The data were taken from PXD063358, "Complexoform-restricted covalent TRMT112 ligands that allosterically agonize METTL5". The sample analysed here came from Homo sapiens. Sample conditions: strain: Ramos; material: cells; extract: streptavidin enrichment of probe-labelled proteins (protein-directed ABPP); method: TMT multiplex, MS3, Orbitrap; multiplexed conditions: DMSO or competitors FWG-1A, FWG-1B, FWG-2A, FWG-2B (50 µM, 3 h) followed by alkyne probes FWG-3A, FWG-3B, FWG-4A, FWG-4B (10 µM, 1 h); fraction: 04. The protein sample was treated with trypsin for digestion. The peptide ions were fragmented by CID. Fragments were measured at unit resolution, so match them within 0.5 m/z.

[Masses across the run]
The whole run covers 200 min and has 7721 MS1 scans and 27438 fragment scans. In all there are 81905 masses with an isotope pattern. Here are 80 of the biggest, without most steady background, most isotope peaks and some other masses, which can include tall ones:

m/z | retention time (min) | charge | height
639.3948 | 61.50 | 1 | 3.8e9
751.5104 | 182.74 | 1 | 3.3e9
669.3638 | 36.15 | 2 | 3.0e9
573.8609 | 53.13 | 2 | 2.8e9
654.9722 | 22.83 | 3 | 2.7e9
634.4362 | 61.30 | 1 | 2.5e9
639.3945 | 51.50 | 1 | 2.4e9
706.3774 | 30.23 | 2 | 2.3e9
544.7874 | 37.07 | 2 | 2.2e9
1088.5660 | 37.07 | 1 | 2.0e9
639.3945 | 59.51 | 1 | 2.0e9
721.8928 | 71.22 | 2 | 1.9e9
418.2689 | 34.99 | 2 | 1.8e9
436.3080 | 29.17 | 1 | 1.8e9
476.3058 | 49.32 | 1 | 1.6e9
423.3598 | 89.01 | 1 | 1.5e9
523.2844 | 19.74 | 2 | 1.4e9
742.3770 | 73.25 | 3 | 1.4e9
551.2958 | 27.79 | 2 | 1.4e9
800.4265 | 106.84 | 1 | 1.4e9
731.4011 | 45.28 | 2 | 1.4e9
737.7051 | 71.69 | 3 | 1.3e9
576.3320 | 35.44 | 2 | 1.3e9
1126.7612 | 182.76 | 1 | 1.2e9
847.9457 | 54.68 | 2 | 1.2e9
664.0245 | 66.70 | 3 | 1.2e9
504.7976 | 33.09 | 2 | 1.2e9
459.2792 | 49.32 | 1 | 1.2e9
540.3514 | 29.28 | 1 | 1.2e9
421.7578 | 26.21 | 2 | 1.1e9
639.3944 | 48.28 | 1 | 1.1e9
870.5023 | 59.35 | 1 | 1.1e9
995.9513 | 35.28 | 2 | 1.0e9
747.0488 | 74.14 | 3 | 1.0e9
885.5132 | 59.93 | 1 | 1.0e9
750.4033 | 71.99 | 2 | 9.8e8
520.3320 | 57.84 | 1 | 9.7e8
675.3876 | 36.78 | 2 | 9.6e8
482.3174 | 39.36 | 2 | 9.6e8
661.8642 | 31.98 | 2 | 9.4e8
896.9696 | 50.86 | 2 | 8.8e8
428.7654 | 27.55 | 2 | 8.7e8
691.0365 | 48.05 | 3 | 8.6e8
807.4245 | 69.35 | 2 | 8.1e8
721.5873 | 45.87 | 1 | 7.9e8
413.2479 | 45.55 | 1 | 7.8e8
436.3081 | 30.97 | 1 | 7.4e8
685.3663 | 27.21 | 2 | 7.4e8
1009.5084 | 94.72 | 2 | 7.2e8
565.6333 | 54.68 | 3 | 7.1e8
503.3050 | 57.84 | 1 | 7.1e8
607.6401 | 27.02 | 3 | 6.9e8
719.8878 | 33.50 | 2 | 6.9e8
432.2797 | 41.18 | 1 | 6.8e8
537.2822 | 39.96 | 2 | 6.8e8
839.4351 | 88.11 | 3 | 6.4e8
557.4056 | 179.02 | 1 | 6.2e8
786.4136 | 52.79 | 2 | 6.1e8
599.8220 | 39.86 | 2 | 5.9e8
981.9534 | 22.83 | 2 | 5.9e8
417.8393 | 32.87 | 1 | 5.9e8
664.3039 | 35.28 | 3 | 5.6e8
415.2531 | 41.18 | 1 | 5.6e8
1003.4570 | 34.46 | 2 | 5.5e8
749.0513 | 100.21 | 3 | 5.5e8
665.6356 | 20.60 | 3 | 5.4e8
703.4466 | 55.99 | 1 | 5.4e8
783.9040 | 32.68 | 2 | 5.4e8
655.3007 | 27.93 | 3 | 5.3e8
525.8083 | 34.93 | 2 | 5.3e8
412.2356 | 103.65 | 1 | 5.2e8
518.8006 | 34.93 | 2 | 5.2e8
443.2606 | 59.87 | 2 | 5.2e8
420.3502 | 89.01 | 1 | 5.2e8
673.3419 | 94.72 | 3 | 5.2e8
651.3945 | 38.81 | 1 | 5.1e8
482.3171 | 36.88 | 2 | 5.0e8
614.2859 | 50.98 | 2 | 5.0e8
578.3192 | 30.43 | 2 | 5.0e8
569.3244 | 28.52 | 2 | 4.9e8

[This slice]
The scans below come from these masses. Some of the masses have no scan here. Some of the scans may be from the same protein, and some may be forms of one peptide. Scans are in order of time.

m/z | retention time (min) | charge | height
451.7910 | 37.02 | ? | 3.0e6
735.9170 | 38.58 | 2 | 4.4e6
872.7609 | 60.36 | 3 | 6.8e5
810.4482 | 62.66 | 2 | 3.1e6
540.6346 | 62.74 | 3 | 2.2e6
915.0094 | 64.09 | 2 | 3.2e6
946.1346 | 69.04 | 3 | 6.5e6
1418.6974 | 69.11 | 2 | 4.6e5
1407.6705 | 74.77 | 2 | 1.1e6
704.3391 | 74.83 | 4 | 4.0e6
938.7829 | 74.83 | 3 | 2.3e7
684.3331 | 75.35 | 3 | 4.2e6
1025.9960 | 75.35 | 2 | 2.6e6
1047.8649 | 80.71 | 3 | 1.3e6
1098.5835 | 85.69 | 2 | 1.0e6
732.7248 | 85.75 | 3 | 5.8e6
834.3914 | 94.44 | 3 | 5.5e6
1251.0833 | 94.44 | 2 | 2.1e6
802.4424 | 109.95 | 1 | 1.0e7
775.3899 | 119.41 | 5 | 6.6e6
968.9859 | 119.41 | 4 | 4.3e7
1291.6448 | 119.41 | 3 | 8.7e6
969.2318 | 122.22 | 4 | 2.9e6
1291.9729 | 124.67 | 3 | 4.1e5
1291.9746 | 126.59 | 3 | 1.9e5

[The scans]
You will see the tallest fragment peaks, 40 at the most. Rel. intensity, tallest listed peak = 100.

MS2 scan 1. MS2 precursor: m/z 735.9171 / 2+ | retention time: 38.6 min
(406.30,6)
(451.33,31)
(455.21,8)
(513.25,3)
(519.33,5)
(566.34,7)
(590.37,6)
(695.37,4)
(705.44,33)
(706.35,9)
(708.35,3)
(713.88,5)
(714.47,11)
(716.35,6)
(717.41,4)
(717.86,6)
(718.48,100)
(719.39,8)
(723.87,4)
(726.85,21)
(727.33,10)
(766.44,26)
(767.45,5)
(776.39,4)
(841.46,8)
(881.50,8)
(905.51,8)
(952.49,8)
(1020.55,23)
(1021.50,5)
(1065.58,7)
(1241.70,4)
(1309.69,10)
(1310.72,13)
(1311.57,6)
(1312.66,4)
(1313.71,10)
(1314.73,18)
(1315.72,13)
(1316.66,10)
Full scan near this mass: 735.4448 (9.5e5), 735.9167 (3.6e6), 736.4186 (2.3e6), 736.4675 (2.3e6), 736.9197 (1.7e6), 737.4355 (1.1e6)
Explained peaks: 406.30 [b1+] | 451.33 [y1+] | 519.33 [b2+] | 566.34 [y2+] | 590.37 [b3+] | 695.37 [y3+] | 705.44 [b4+] | 706.35 [b4+ iso1] | 726.85 [precursor-H2O++] | 766.44 [y4+] | 767.45 [y4+ iso1] | 776.39 [b5+] | 881.50 [y5+] | 905.51 [b6+] | 952.49 [y6+] | 1020.55 [b7+] | 1021.50 [b7+ iso1] | 1065.58 [y7+]
Potential peptides:
1. (tmtpro)-TLADAEDK(tmtpro) | confident, 99%

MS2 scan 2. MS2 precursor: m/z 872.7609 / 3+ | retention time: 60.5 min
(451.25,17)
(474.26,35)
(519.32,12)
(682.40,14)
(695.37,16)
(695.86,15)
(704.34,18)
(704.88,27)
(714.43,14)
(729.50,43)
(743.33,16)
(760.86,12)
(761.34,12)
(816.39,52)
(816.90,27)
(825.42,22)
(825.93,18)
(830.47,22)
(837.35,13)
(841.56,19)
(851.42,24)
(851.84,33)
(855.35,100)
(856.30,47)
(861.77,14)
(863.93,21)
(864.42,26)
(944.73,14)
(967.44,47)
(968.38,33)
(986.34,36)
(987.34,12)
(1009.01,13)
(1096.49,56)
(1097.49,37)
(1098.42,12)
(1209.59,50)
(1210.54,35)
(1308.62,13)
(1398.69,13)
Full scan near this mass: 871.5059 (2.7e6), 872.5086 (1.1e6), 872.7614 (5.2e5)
Explained peaks: 682.40 [y5+] | 695.37 [b10-H2O++] | 704.34 [b10++] | 760.86 [b11++] | 816.39 [b12-H2O++] | 825.42 [b12++] | 967.44 [y8+] | 968.38 [y8+ iso1] | 1096.49 [y9+] | 1097.49 [y9+ iso1] | 1209.59 [y10+] | 1210.54 [y10+ iso1] | 1308.62 [y11+ or b9+]
Potential peptides:
1. TLADAEDK(tmtpro)C(cam)VIEGNNC(cam)TFVR | fairly confident, 90%

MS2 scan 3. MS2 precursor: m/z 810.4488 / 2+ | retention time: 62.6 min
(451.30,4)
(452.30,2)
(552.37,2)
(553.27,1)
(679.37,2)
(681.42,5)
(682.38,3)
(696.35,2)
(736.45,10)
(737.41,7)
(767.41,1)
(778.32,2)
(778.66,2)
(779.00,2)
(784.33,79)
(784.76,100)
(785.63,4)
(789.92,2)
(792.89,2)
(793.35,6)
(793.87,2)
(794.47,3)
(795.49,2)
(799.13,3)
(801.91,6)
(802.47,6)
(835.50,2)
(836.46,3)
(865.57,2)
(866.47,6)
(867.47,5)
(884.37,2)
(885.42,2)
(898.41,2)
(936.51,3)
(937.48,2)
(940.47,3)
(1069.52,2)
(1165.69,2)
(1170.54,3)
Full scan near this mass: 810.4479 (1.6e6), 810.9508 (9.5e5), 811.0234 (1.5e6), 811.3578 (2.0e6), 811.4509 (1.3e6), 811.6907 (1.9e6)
Explained peaks: 451.30 [y1+] | 679.37 [y3+] | 736.45 [y4+] | 835.50 [y5+] | 866.47 [b8-H2O+] | 936.51 [y6+] | 937.48 [y6+ iso1]
Potential peptides:
1. DQIVDLTVGNNK(tmtpro) | fairly confident, 90%

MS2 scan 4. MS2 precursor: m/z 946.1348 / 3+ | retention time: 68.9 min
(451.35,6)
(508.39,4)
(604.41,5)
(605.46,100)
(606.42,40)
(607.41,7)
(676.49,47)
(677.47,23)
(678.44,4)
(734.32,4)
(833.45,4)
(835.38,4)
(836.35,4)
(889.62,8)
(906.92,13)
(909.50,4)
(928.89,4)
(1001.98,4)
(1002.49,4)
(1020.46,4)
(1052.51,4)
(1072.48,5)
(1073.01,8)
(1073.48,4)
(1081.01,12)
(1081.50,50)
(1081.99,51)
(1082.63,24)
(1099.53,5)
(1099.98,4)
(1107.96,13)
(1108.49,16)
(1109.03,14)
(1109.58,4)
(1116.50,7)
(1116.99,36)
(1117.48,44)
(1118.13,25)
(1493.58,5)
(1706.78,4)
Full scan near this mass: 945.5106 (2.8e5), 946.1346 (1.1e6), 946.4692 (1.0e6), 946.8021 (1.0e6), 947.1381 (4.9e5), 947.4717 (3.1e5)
Explained peaks: 451.35 [y1+] | 508.39 [y2+] | 605.46 [y3+] | 606.42 [y3+ iso1] | 676.49 [y4+] | 677.47 [y4+ iso1] | 734.32 [b6+] | 835.38 [b7+] | 889.62 [y6+] | 1020.46 [b9+] | 1052.51 [y18++] | 1081.01 [b20++] | 1108.49 [y19++] | 1116.99 [b21++] | 1117.48 [b10-NH3+]
Potential peptides:
1. EEM(ox)SQLTGQNSGDVNVEINVAPGK(tmtpro) | fairly confident, 90%

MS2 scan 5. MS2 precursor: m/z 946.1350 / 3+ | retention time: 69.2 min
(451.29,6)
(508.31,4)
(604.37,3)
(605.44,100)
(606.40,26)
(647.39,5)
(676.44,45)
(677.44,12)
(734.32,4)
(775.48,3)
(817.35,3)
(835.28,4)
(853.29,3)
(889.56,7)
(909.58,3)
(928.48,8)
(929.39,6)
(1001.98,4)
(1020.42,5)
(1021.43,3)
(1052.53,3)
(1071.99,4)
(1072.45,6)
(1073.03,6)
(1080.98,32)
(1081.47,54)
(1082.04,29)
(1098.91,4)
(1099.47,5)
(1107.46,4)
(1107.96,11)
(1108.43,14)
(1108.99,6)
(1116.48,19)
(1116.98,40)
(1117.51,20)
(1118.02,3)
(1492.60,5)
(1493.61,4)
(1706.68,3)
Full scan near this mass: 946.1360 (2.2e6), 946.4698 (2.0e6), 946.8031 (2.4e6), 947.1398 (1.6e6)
The same precursor as scan 4 and at about the same time. Recurring here: that scan's b21++, y1+, y2+, y3+, y4+, y6+, y18++ and y19++.
Explained peaks: 451.29 [y1+] | 508.31 [y2+] | 605.44 [y3+] | 606.40 [y3+ iso1] | 676.44 [y4+] | 677.44 [y4+ iso1] | 734.32 [b6+] | 775.48 [y5+] | 817.35 [b7-H2O+] | 835.28 [b7+] | 853.29 [b16++] | 889.56 [y6+] | 1001.98 [y17++] | 1020.42 [b9+] | 1021.43 [b9+ iso1] | 1052.53 [y18++] | 1071.99 [b20-H2O++] | 1081.47 [b20++] | 1107.46 [b21-H2O++] | 1108.43 [y19++] | 1116.98 [b21++] | 1117.51 [b10-NH3+] | 1492.60 [b14+] | 1493.61 [b14+ iso1]
Potential peptides:
1. EEM(ox)SQLTGQNSGDVNVEINVAPGK(tmtpro) | fairly confident, 90%

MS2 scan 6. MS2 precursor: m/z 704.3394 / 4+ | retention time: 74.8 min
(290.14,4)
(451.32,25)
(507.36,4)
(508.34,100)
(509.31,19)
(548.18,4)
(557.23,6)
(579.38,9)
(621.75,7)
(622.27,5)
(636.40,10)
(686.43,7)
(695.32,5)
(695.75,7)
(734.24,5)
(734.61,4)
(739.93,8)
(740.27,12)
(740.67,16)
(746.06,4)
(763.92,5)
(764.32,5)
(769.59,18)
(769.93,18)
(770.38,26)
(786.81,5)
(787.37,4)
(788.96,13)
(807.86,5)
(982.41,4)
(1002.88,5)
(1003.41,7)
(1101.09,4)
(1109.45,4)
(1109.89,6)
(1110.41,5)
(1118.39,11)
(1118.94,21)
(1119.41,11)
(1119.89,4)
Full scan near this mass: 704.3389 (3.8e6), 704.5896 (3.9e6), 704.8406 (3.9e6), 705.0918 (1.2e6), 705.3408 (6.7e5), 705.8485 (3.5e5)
Explained peaks: 290.14 [y3++] | 451.32 [y1+] | 508.34 [y2+] | 509.31 [y2+ iso1] | 557.23 [b9++] | 579.38 [y3+] | 621.75 [b10++] | 636.40 [y4+] | 786.81 [y13++] | 982.41 [b8-H2O+] | 1002.88 [b17++] | 1109.45 [b20-H2O++] | 1118.94 [b20++]
Potential peptides:
1. EIETYHNLLEGGQEDFESSGAGK(tmtpro) | fairly confident, 90%

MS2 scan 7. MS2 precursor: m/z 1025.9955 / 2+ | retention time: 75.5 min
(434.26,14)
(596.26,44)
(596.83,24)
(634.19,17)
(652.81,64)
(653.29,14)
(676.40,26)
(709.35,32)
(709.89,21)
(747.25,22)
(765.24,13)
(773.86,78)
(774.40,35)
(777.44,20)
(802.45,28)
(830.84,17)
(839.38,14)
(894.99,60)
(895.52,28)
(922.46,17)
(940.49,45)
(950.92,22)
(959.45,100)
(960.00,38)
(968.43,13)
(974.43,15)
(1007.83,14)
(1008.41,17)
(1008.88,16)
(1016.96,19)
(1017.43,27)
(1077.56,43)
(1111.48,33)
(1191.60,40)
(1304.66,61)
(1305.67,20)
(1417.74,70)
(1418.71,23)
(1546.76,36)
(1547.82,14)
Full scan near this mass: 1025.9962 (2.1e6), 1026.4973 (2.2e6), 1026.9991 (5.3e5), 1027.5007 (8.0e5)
Explained peaks: 434.26 [b1+] | 596.26 [b7++] | 634.19 [y6+] | 652.81 [b8++] | 676.40 [b3+] | 709.35 [b9++] | 747.25 [y7+] | 773.86 [b10++] | 777.44 [b4+] | 802.45 [b11++] | 830.84 [b12++] | 894.99 [b13++] | 922.46 [b5-H2O+] | 940.49 [b5+] | 959.45 [b14++] | 974.43 [y9+] | 1016.96 [precursor-H2O++] | 1077.56 [b6+] | 1111.48 [y10+] | 1191.60 [b7+] | 1304.66 [b8+] | 1305.67 [b8+ iso1] | 1417.74 [b9+] | 1418.71 [b9+ iso1] | 1546.76 [b10+] | 1547.82 [b10+ iso1]
Potential peptides:
1. (tmtpro)-EIETYHNLLEGGQED | confident, 99%

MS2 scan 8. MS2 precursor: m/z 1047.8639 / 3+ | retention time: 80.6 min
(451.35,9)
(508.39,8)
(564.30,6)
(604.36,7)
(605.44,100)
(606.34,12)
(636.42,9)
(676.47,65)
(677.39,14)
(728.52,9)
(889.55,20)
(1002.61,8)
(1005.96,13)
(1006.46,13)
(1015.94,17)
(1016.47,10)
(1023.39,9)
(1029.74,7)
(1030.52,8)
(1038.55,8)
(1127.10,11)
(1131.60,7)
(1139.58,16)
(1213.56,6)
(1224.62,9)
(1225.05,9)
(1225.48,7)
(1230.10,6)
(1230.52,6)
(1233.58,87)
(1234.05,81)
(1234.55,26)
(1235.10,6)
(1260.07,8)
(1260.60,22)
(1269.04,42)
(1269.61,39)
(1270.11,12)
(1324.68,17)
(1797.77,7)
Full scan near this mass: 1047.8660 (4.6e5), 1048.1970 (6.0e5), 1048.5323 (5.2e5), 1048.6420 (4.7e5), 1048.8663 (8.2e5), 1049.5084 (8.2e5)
Against scan 5, the neutral mass is about 305.19 Da heavier. The peaks in common include that scan's y1+, y2+, y3+, y4+ and y6+. Shifted by that mass, divided by the ion's charge: that scan's b14+ to 1797.77, b16++ to 1005.96, b20++ to 1233.58.
Explained peaks: 451.35 [y1+] | 508.39 [y2+] | 605.44 [y3+] | 606.34 [y3+ iso1] | 676.47 [y4+] | 677.39 [y4+ iso1] | 889.55 [y6+] | 1002.61 [y7+] | 1005.96 [b16++] | 1038.55 [b6+] | 1127.10 [b18++] | 1131.60 [y8+] | 1139.58 [b7+] | 1224.62 [b20-H2O++] | 1233.58 [b20++] | 1260.07 [b21-H2O++] | 1269.04 [b21++] | 1324.68 [b9+] | 1797.77 [b14+]
Potential peptides:
1. (tmtpro)-EEM(ox)SQLTGQN(deam)SGDVNVEINVAPGK(tmtpro) | tentative, 60%
2. (tmtpro)-EEM(ox)SQLTGQNSGDVN(deam)VEINVAPGK(tmtpro) | doubtful, 25%
3. (tmtpro)-EEM(ox)SQLTGQ(deam)NSGDVNVEINVAPGK(tmtpro) | doubtful, 5%

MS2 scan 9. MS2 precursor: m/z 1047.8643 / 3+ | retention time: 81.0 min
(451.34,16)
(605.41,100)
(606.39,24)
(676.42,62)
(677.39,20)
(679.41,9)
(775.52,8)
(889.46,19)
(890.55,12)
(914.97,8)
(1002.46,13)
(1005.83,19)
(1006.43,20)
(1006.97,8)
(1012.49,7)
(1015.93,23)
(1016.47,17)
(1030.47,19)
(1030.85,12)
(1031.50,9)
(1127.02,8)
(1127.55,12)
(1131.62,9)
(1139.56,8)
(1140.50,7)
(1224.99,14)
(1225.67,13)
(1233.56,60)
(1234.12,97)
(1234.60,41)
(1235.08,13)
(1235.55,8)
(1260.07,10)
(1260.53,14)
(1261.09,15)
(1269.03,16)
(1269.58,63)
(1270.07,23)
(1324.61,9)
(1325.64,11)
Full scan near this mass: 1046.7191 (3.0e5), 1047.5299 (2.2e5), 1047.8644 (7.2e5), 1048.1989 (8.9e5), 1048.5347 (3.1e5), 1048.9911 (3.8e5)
Explained peaks: 451.34 [y1+] | 605.41 [y3+] | 606.39 [y3+ iso1] | 676.42 [y4+] | 677.39 [y4+ iso1] | 775.52 [y5+] | 889.46 [y6+] | 890.55 [y6+ iso1] | 1002.46 [y17++ or y7+] | 1006.43 [b16++] | 1127.02 [b18++] | 1131.62 [y8+] | 1139.56 [b7+] | 1140.50 [b7+ iso1] | 1233.56 [b20++] | 1260.07 [b21-H2O++] | 1269.58 [b21++] | 1324.61 [b9+]
Potential peptides:
1. (tmtpro)-EEM(ox)SQLTGQN(deam)SGDVNVEINVAPGK(tmtpro) | doubtful, 30%
2. (tmtpro)-EEM(ox)SQLTGQNSGDVN(deam)VEINVAPGK(tmtpro) | doubtful, 25%
3. (tmtpro)-EEM(ox)SQLTGQ(deam)NSGDVNVEINVAPGK(tmtpro) | doubtful, 20%
4. (tmtpro)-EEM(ox)SQ(deam)LTGQNSGDVNVEINVAPGK(tmtpro) | doubtful, 15%

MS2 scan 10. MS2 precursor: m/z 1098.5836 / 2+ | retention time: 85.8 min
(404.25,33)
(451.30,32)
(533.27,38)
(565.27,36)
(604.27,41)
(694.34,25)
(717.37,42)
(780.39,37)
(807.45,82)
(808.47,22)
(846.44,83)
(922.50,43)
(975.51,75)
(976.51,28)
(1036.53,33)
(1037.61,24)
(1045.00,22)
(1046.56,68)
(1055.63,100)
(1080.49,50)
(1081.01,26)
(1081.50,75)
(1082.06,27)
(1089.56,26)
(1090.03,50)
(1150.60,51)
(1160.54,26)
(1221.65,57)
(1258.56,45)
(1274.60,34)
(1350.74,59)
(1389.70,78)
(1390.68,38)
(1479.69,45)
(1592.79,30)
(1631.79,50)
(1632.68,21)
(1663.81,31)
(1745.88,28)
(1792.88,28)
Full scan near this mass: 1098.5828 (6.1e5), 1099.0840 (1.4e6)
Explained peaks: 404.25 [b1+] | 451.30 [y1+] | 533.27 [b2+] | 565.27 [y2+] | 604.27 [b3+] | 694.34 [y3+] | 717.37 [b4+] | 807.45 [y4+] | 808.47 [y4+ iso1] | 846.44 [b5+] | 922.50 [y5+] | 975.51 [b6+] | 976.51 [b6+ iso1] | 1036.53 [y6+] | 1037.61 [y6+ iso1] | 1046.56 [b7+] | 1090.03 [precursor-H2O++] | 1150.60 [y7+] | 1160.54 [b8+] | 1221.65 [y8+] | 1274.60 [b9+] | 1350.74 [y9+] | 1389.70 [b10+] | 1390.68 [b10+ iso1] | 1479.69 [y10+] | 1592.79 [y11+] | 1631.79 [b12+] | 1632.68 [b12+ iso1] | 1663.81 [y12+] | 1745.88 [b13+] | 1792.88 [y13+]
Potential peptides:
1. (tmtpro)-VQ(deam)ALEEANNDLENK(tmtpro) | confident, 99%

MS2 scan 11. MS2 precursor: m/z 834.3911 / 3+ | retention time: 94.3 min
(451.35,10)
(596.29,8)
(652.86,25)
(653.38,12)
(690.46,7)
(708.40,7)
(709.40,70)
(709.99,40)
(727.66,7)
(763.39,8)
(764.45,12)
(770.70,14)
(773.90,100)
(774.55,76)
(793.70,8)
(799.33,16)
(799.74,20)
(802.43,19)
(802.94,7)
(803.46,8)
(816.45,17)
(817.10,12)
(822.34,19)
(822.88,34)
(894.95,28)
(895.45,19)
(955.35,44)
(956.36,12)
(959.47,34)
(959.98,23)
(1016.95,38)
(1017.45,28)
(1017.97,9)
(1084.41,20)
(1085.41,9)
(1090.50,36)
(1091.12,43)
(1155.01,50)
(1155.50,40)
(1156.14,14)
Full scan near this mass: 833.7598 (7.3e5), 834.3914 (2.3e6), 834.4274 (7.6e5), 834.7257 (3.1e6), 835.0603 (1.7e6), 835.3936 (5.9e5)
Relative to scan 7, this peptide measures about 450.18 Da heavier. The peaks in common include that scan's b7++, b8++, b9++, b10++, b11++, b13++ and b14++. Shifted by that mass: scan 7's y6+ to 1084.41 (y10+ here).
Explained peaks: 596.29 [b7++] | 652.86 [b8++] | 709.40 [b9++] | 773.90 [b10++] | 793.70 [b11-H2O++] | 802.43 [b11++] | 894.95 [b13++] | 955.35 [y9+] | 956.36 [y9+ iso1] | 959.47 [b14++] | 1016.95 [b15++] | 1084.41 [y10+] | 1085.41 [y10+ iso1] | 1090.50 [b16++] | 1155.01 [b17++]
Potential peptides:
1. (tmtpro)-EIETYHNLLEGGQEDFESS | confident, 99%

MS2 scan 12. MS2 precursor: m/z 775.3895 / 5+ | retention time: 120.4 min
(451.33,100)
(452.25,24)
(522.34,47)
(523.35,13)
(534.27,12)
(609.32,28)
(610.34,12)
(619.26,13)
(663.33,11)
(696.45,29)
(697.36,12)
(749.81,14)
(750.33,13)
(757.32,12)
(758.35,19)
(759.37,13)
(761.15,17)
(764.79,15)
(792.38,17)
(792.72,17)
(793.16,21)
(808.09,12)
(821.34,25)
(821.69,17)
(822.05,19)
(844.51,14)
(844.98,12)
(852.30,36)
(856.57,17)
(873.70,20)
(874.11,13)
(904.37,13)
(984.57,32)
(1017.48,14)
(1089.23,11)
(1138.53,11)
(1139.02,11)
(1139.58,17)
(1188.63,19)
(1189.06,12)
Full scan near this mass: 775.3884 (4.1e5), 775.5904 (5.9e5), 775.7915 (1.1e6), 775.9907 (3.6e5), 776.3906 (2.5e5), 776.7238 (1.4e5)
Explained peaks: 451.33 [y1+] | 452.25 [y1+ iso1] | 522.34 [y2+] | 523.35 [y2+ iso1] | 609.32 [y3+] | 610.34 [y3+ iso1] | 696.45 [y4+] | 697.36 [y4+ iso1] | 758.35 [b4-H2O+] | 904.37 [b5+] | 1139.02 [b16++]
Potential peptides:
1. (tmtpro)-DIENQYETQITQIEHEVSSSGQEVQSSAK(tmtpro) | fairly confident, 90%

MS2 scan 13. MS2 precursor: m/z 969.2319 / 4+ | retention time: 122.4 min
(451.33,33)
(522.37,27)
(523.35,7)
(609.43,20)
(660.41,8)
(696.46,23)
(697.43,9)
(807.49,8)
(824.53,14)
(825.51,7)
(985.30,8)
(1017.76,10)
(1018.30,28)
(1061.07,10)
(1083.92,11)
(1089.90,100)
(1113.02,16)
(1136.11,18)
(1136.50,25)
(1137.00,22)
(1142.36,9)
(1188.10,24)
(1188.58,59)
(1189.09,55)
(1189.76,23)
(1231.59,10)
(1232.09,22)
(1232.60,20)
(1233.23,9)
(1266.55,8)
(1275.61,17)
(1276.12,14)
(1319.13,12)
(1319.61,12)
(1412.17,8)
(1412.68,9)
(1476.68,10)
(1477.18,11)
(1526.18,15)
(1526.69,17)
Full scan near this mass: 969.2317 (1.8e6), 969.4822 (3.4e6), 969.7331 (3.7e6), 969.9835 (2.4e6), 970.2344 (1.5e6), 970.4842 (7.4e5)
Explained peaks: 451.33 [y1+] | 522.37 [y2+] | 523.35 [y2+ iso1] | 609.43 [y3+] | 696.46 [y4+] | 697.43 [y4+ iso1] | 807.49 [y5-NH3+] | 824.53 [y5+] | 825.51 [y5+ iso1] | 1188.58 [b17++] | 1232.09 [b18++] | 1266.55 [b19-H2O++] | 1275.61 [b19++] | 1319.13 [b20++] | 1412.17 [b22++] | 1526.18 [b24++]
Potential peptides:
1. (tmtpro)-DIEN(deam)QYETQITQIEHEVSSSGQEVQSSAK(tmtpro) | doubtful, 30%
2. (tmtpro)-DIENQYETQ(deam)ITQIEHEVSSSGQEVQSSAK(tmtpro) | doubtful, 15%
3. (tmtpro)-DIENQYETQITQ(deam)IEHEVSSSGQEVQSSAK(tmtpro) | doubtful, 15%
4. (tmtpro)-DIENQ(deam)YETQITQIEHEVSSSGQEVQSSAK(tmtpro) | doubtful, 15%

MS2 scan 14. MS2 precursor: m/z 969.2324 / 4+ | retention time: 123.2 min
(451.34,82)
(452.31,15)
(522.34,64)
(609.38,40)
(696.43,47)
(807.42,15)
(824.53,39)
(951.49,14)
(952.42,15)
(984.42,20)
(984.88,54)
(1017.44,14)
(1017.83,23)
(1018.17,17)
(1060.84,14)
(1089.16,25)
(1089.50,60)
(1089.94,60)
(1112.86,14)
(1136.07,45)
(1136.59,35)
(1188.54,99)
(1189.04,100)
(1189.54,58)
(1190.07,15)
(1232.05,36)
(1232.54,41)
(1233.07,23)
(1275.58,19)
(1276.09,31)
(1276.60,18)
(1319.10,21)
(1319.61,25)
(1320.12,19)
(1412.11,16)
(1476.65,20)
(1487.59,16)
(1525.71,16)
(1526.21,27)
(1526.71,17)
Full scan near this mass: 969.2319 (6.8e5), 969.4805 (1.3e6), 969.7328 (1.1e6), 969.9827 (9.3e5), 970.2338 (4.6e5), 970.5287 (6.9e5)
Explained peaks: 451.34 [y1+] | 452.31 [y1+ iso1] | 522.34 [y2+] | 609.38 [y3+] | 696.43 [y4+] | 807.42 [y5-NH3+] | 824.53 [y5+] | 1189.04 [b17++] | 1232.54 [b18++] | 1276.09 [b19++] | 1319.61 [b20++] | 1412.11 [b22++] | 1526.21 [b24++]
Potential peptides:
1. (tmtpro)-DIEN(deam)QYETQITQIEHEVSSSGQEVQSSAK(tmtpro) | doubtful, 30%
2. (tmtpro)-DIENQYETQITQ(deam)IEHEVSSSGQEVQSSAK(tmtpro) | doubtful, 20%
3. (tmtpro)-DIENQYETQ(deam)ITQIEHEVSSSGQEVQSSAK(tmtpro) | doubtful, 20%
4. (tmtpro)-DIENQ(deam)YETQITQIEHEVSSSGQEVQSSAK(tmtpro) | doubtful, 15%

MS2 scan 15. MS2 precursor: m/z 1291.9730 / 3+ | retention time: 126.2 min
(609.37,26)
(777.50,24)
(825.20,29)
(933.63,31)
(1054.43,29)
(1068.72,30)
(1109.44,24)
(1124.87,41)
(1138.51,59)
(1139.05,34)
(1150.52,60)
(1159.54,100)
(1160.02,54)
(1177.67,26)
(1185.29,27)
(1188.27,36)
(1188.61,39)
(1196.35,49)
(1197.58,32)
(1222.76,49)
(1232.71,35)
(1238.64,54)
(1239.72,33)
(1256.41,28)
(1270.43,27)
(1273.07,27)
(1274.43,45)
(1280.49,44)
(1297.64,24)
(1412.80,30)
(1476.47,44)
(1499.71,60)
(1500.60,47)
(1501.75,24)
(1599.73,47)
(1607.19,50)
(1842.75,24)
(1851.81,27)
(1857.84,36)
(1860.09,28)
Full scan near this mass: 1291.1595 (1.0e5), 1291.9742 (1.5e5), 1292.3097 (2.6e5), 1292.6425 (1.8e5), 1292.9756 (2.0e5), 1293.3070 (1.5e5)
Explained peaks: 609.37 [y3+] | 825.20 [y5+] | 1054.43 [y17++] | 1109.44 [y18-H2O++ or y18-NH3++] | 1138.51 [b16++] | 1188.27 [b17++] | 1196.35 [b7+] | 1222.76 [b18-H2O++] | 1238.64 [y9+] | 1239.72 [y9+ iso1] | 1297.64 [b8+] | 1412.80 [y11+] | 1499.71 [y12+] | 1500.60 [y12+ iso1] | 1607.19 [y26++]
Potential peptides:
1. (tmtpro)-DIENQYETQITQIEHEVSSSGQEVQ(deam)SSAK(tmtpro) | tentative, 50%
2. (tmtpro)-DIENQYETQITQIEHEVSSSGQ(deam)EVQSSAK(tmtpro) | doubtful, 35%

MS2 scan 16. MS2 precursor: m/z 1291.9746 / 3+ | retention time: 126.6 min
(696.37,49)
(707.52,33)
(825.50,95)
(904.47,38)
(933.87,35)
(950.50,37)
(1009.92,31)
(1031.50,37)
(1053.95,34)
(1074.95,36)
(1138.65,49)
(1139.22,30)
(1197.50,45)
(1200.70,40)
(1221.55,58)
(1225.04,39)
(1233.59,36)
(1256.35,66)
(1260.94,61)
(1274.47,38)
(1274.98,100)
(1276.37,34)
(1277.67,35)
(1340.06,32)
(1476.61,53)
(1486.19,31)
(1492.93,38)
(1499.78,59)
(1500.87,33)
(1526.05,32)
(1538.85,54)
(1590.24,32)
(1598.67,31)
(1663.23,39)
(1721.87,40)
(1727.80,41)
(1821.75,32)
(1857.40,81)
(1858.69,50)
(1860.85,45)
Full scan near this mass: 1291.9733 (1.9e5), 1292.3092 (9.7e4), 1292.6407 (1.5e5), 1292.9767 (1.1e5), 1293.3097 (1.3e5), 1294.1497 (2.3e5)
Relative to scan 12, the neutral mass is about 0.99 Da heavier. Shared peaks include scan 12's b5+, b16++ and y4+.
Explained peaks: 696.37 [y4+] | 825.50 [y5+] | 904.47 [b5+] | 1053.95 [y17++] | 1138.65 [b16++] | 1225.04 [y20++] | 1274.98 [b19++] | 1340.06 [y22++] | 1486.19 [y24++] | 1499.78 [y12+] | 1500.87 [y12+ iso1] | 1538.85 [b10+] | 1590.24 [b25++] | 1727.80 [y14+ or y28++]
Potential peptides:
1. (tmtpro)-DIENQYETQITQIEHEVSSSGQEVQ(deam)SSAK(tmtpro) | leaning, 65%
2. (tmtpro)-DIENQYETQITQIEHEVSSSGQ(deam)EVQSSAK(tmtpro) | doubtful, 25%

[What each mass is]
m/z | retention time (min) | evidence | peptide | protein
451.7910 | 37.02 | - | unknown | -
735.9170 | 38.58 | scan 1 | (tmtpro)-TLADAEDK(tmtpro) | MTPAP
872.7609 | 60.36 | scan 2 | TLADAEDK(tmtpro)C(cam)VIEGNNC(cam)TFVR | MTPAP
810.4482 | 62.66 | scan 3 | DQIVDLTVGNNK(tmtpro) | KRT9 (or a close relative), a contaminant
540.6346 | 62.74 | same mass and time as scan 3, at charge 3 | DQIVDLTVGNNK(tmtpro) | KRT9 (or a close relative), a contaminant
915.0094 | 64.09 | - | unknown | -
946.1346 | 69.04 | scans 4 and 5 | EEM(ox)SQLTGQNSGDVNVEINVAPGK(tmtpro) | KRT9 (or a close relative), a contaminant
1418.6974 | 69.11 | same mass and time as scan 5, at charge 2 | EEM(ox)SQLTGQNSGDVNVEINVAPGK(tmtpro) | KRT9 (or a close relative), a contaminant
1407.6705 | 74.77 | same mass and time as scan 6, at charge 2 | EIETYHNLLEGGQEDFESSGAGK(tmtpro) | KRT9 (or a close relative), a contaminant
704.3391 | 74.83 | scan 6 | EIETYHNLLEGGQEDFESSGAGK(tmtpro) | KRT9 (or a close relative), a contaminant
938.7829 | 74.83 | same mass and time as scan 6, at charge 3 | EIETYHNLLEGGQEDFESSGAGK(tmtpro) | KRT9 (or a close relative), a contaminant
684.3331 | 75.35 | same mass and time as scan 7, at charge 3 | (tmtpro)-EIETYHNLLEGGQED | KRT9 (or a close relative), a contaminant
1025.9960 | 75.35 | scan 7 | (tmtpro)-EIETYHNLLEGGQED | KRT9 (or a close relative), a contaminant
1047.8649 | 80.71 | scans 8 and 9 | (tmtpro)-EEM(ox)SQLTGQN(deam)SGDVNVEINVAPGK(tmtpro) (site uncertain) | KRT9 (or a close relative), a contaminant
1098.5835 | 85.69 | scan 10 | (tmtpro)-VQ(deam)ALEEANNDLENK(tmtpro) | KRT9 (or a close relative), a contaminant
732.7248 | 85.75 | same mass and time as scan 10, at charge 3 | (tmtpro)-VQ(deam)ALEEANNDLENK(tmtpro) | KRT9 (or a close relative), a contaminant
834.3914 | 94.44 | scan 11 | (tmtpro)-EIETYHNLLEGGQEDFESS | KRT9 (or a close relative), a contaminant
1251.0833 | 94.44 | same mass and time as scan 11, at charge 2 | (tmtpro)-EIETYHNLLEGGQEDFESS | KRT9 (or a close relative), a contaminant
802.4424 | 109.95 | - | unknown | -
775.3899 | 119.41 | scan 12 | (tmtpro)-DIENQYETQITQIEHEVSSSGQEVQSSAK(tmtpro) | KRT9 (or a close relative), a contaminant
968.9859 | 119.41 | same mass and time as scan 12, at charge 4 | (tmtpro)-DIENQYETQITQIEHEVSSSGQEVQSSAK(tmtpro) | KRT9 (or a close relative), a contaminant
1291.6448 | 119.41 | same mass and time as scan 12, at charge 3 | (tmtpro)-DIENQYETQITQIEHEVSSSGQEVQSSAK(tmtpro) | KRT9 (or a close relative), a contaminant
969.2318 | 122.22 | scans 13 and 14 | (tmtpro)-DIEN(deam)QYETQITQIEHEVSSSGQEVQSSAK(tmtpro) (only a guess) | KRT9 (or a close relative), a contaminant, if the peptide is right
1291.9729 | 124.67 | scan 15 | (tmtpro)-DIENQYETQITQIEHEVSSSGQEVQ(deam)SSAK(tmtpro) (site uncertain) | KRT9 (or a close relative), a contaminant
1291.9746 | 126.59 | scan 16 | (tmtpro)-DIENQYETQITQIEHEVSSSGQEVQ(deam)SSAK(tmtpro) (site uncertain) | KRT9 (or a close relative), a contaminant

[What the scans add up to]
- Scans 1 and 2: 2 peptides of Poly(A) RNA polymerase, mitochondrial (MTPAP, Q9NVV4). These scans cover residues 404-423 of its 582 residues.
- Scans 3, 4, 5, 6, 7, 8, 9, 10, 11, 12, 14, 15 and 16: 7 peptides of Keratin, type I cytoskeletal 9 (KRT9, P35527), a common contaminant. These scans cover residues 171-184, 213-224, 294-317, 340-368 and 450-472 of its 623 residues. Scan 13 may belong here too.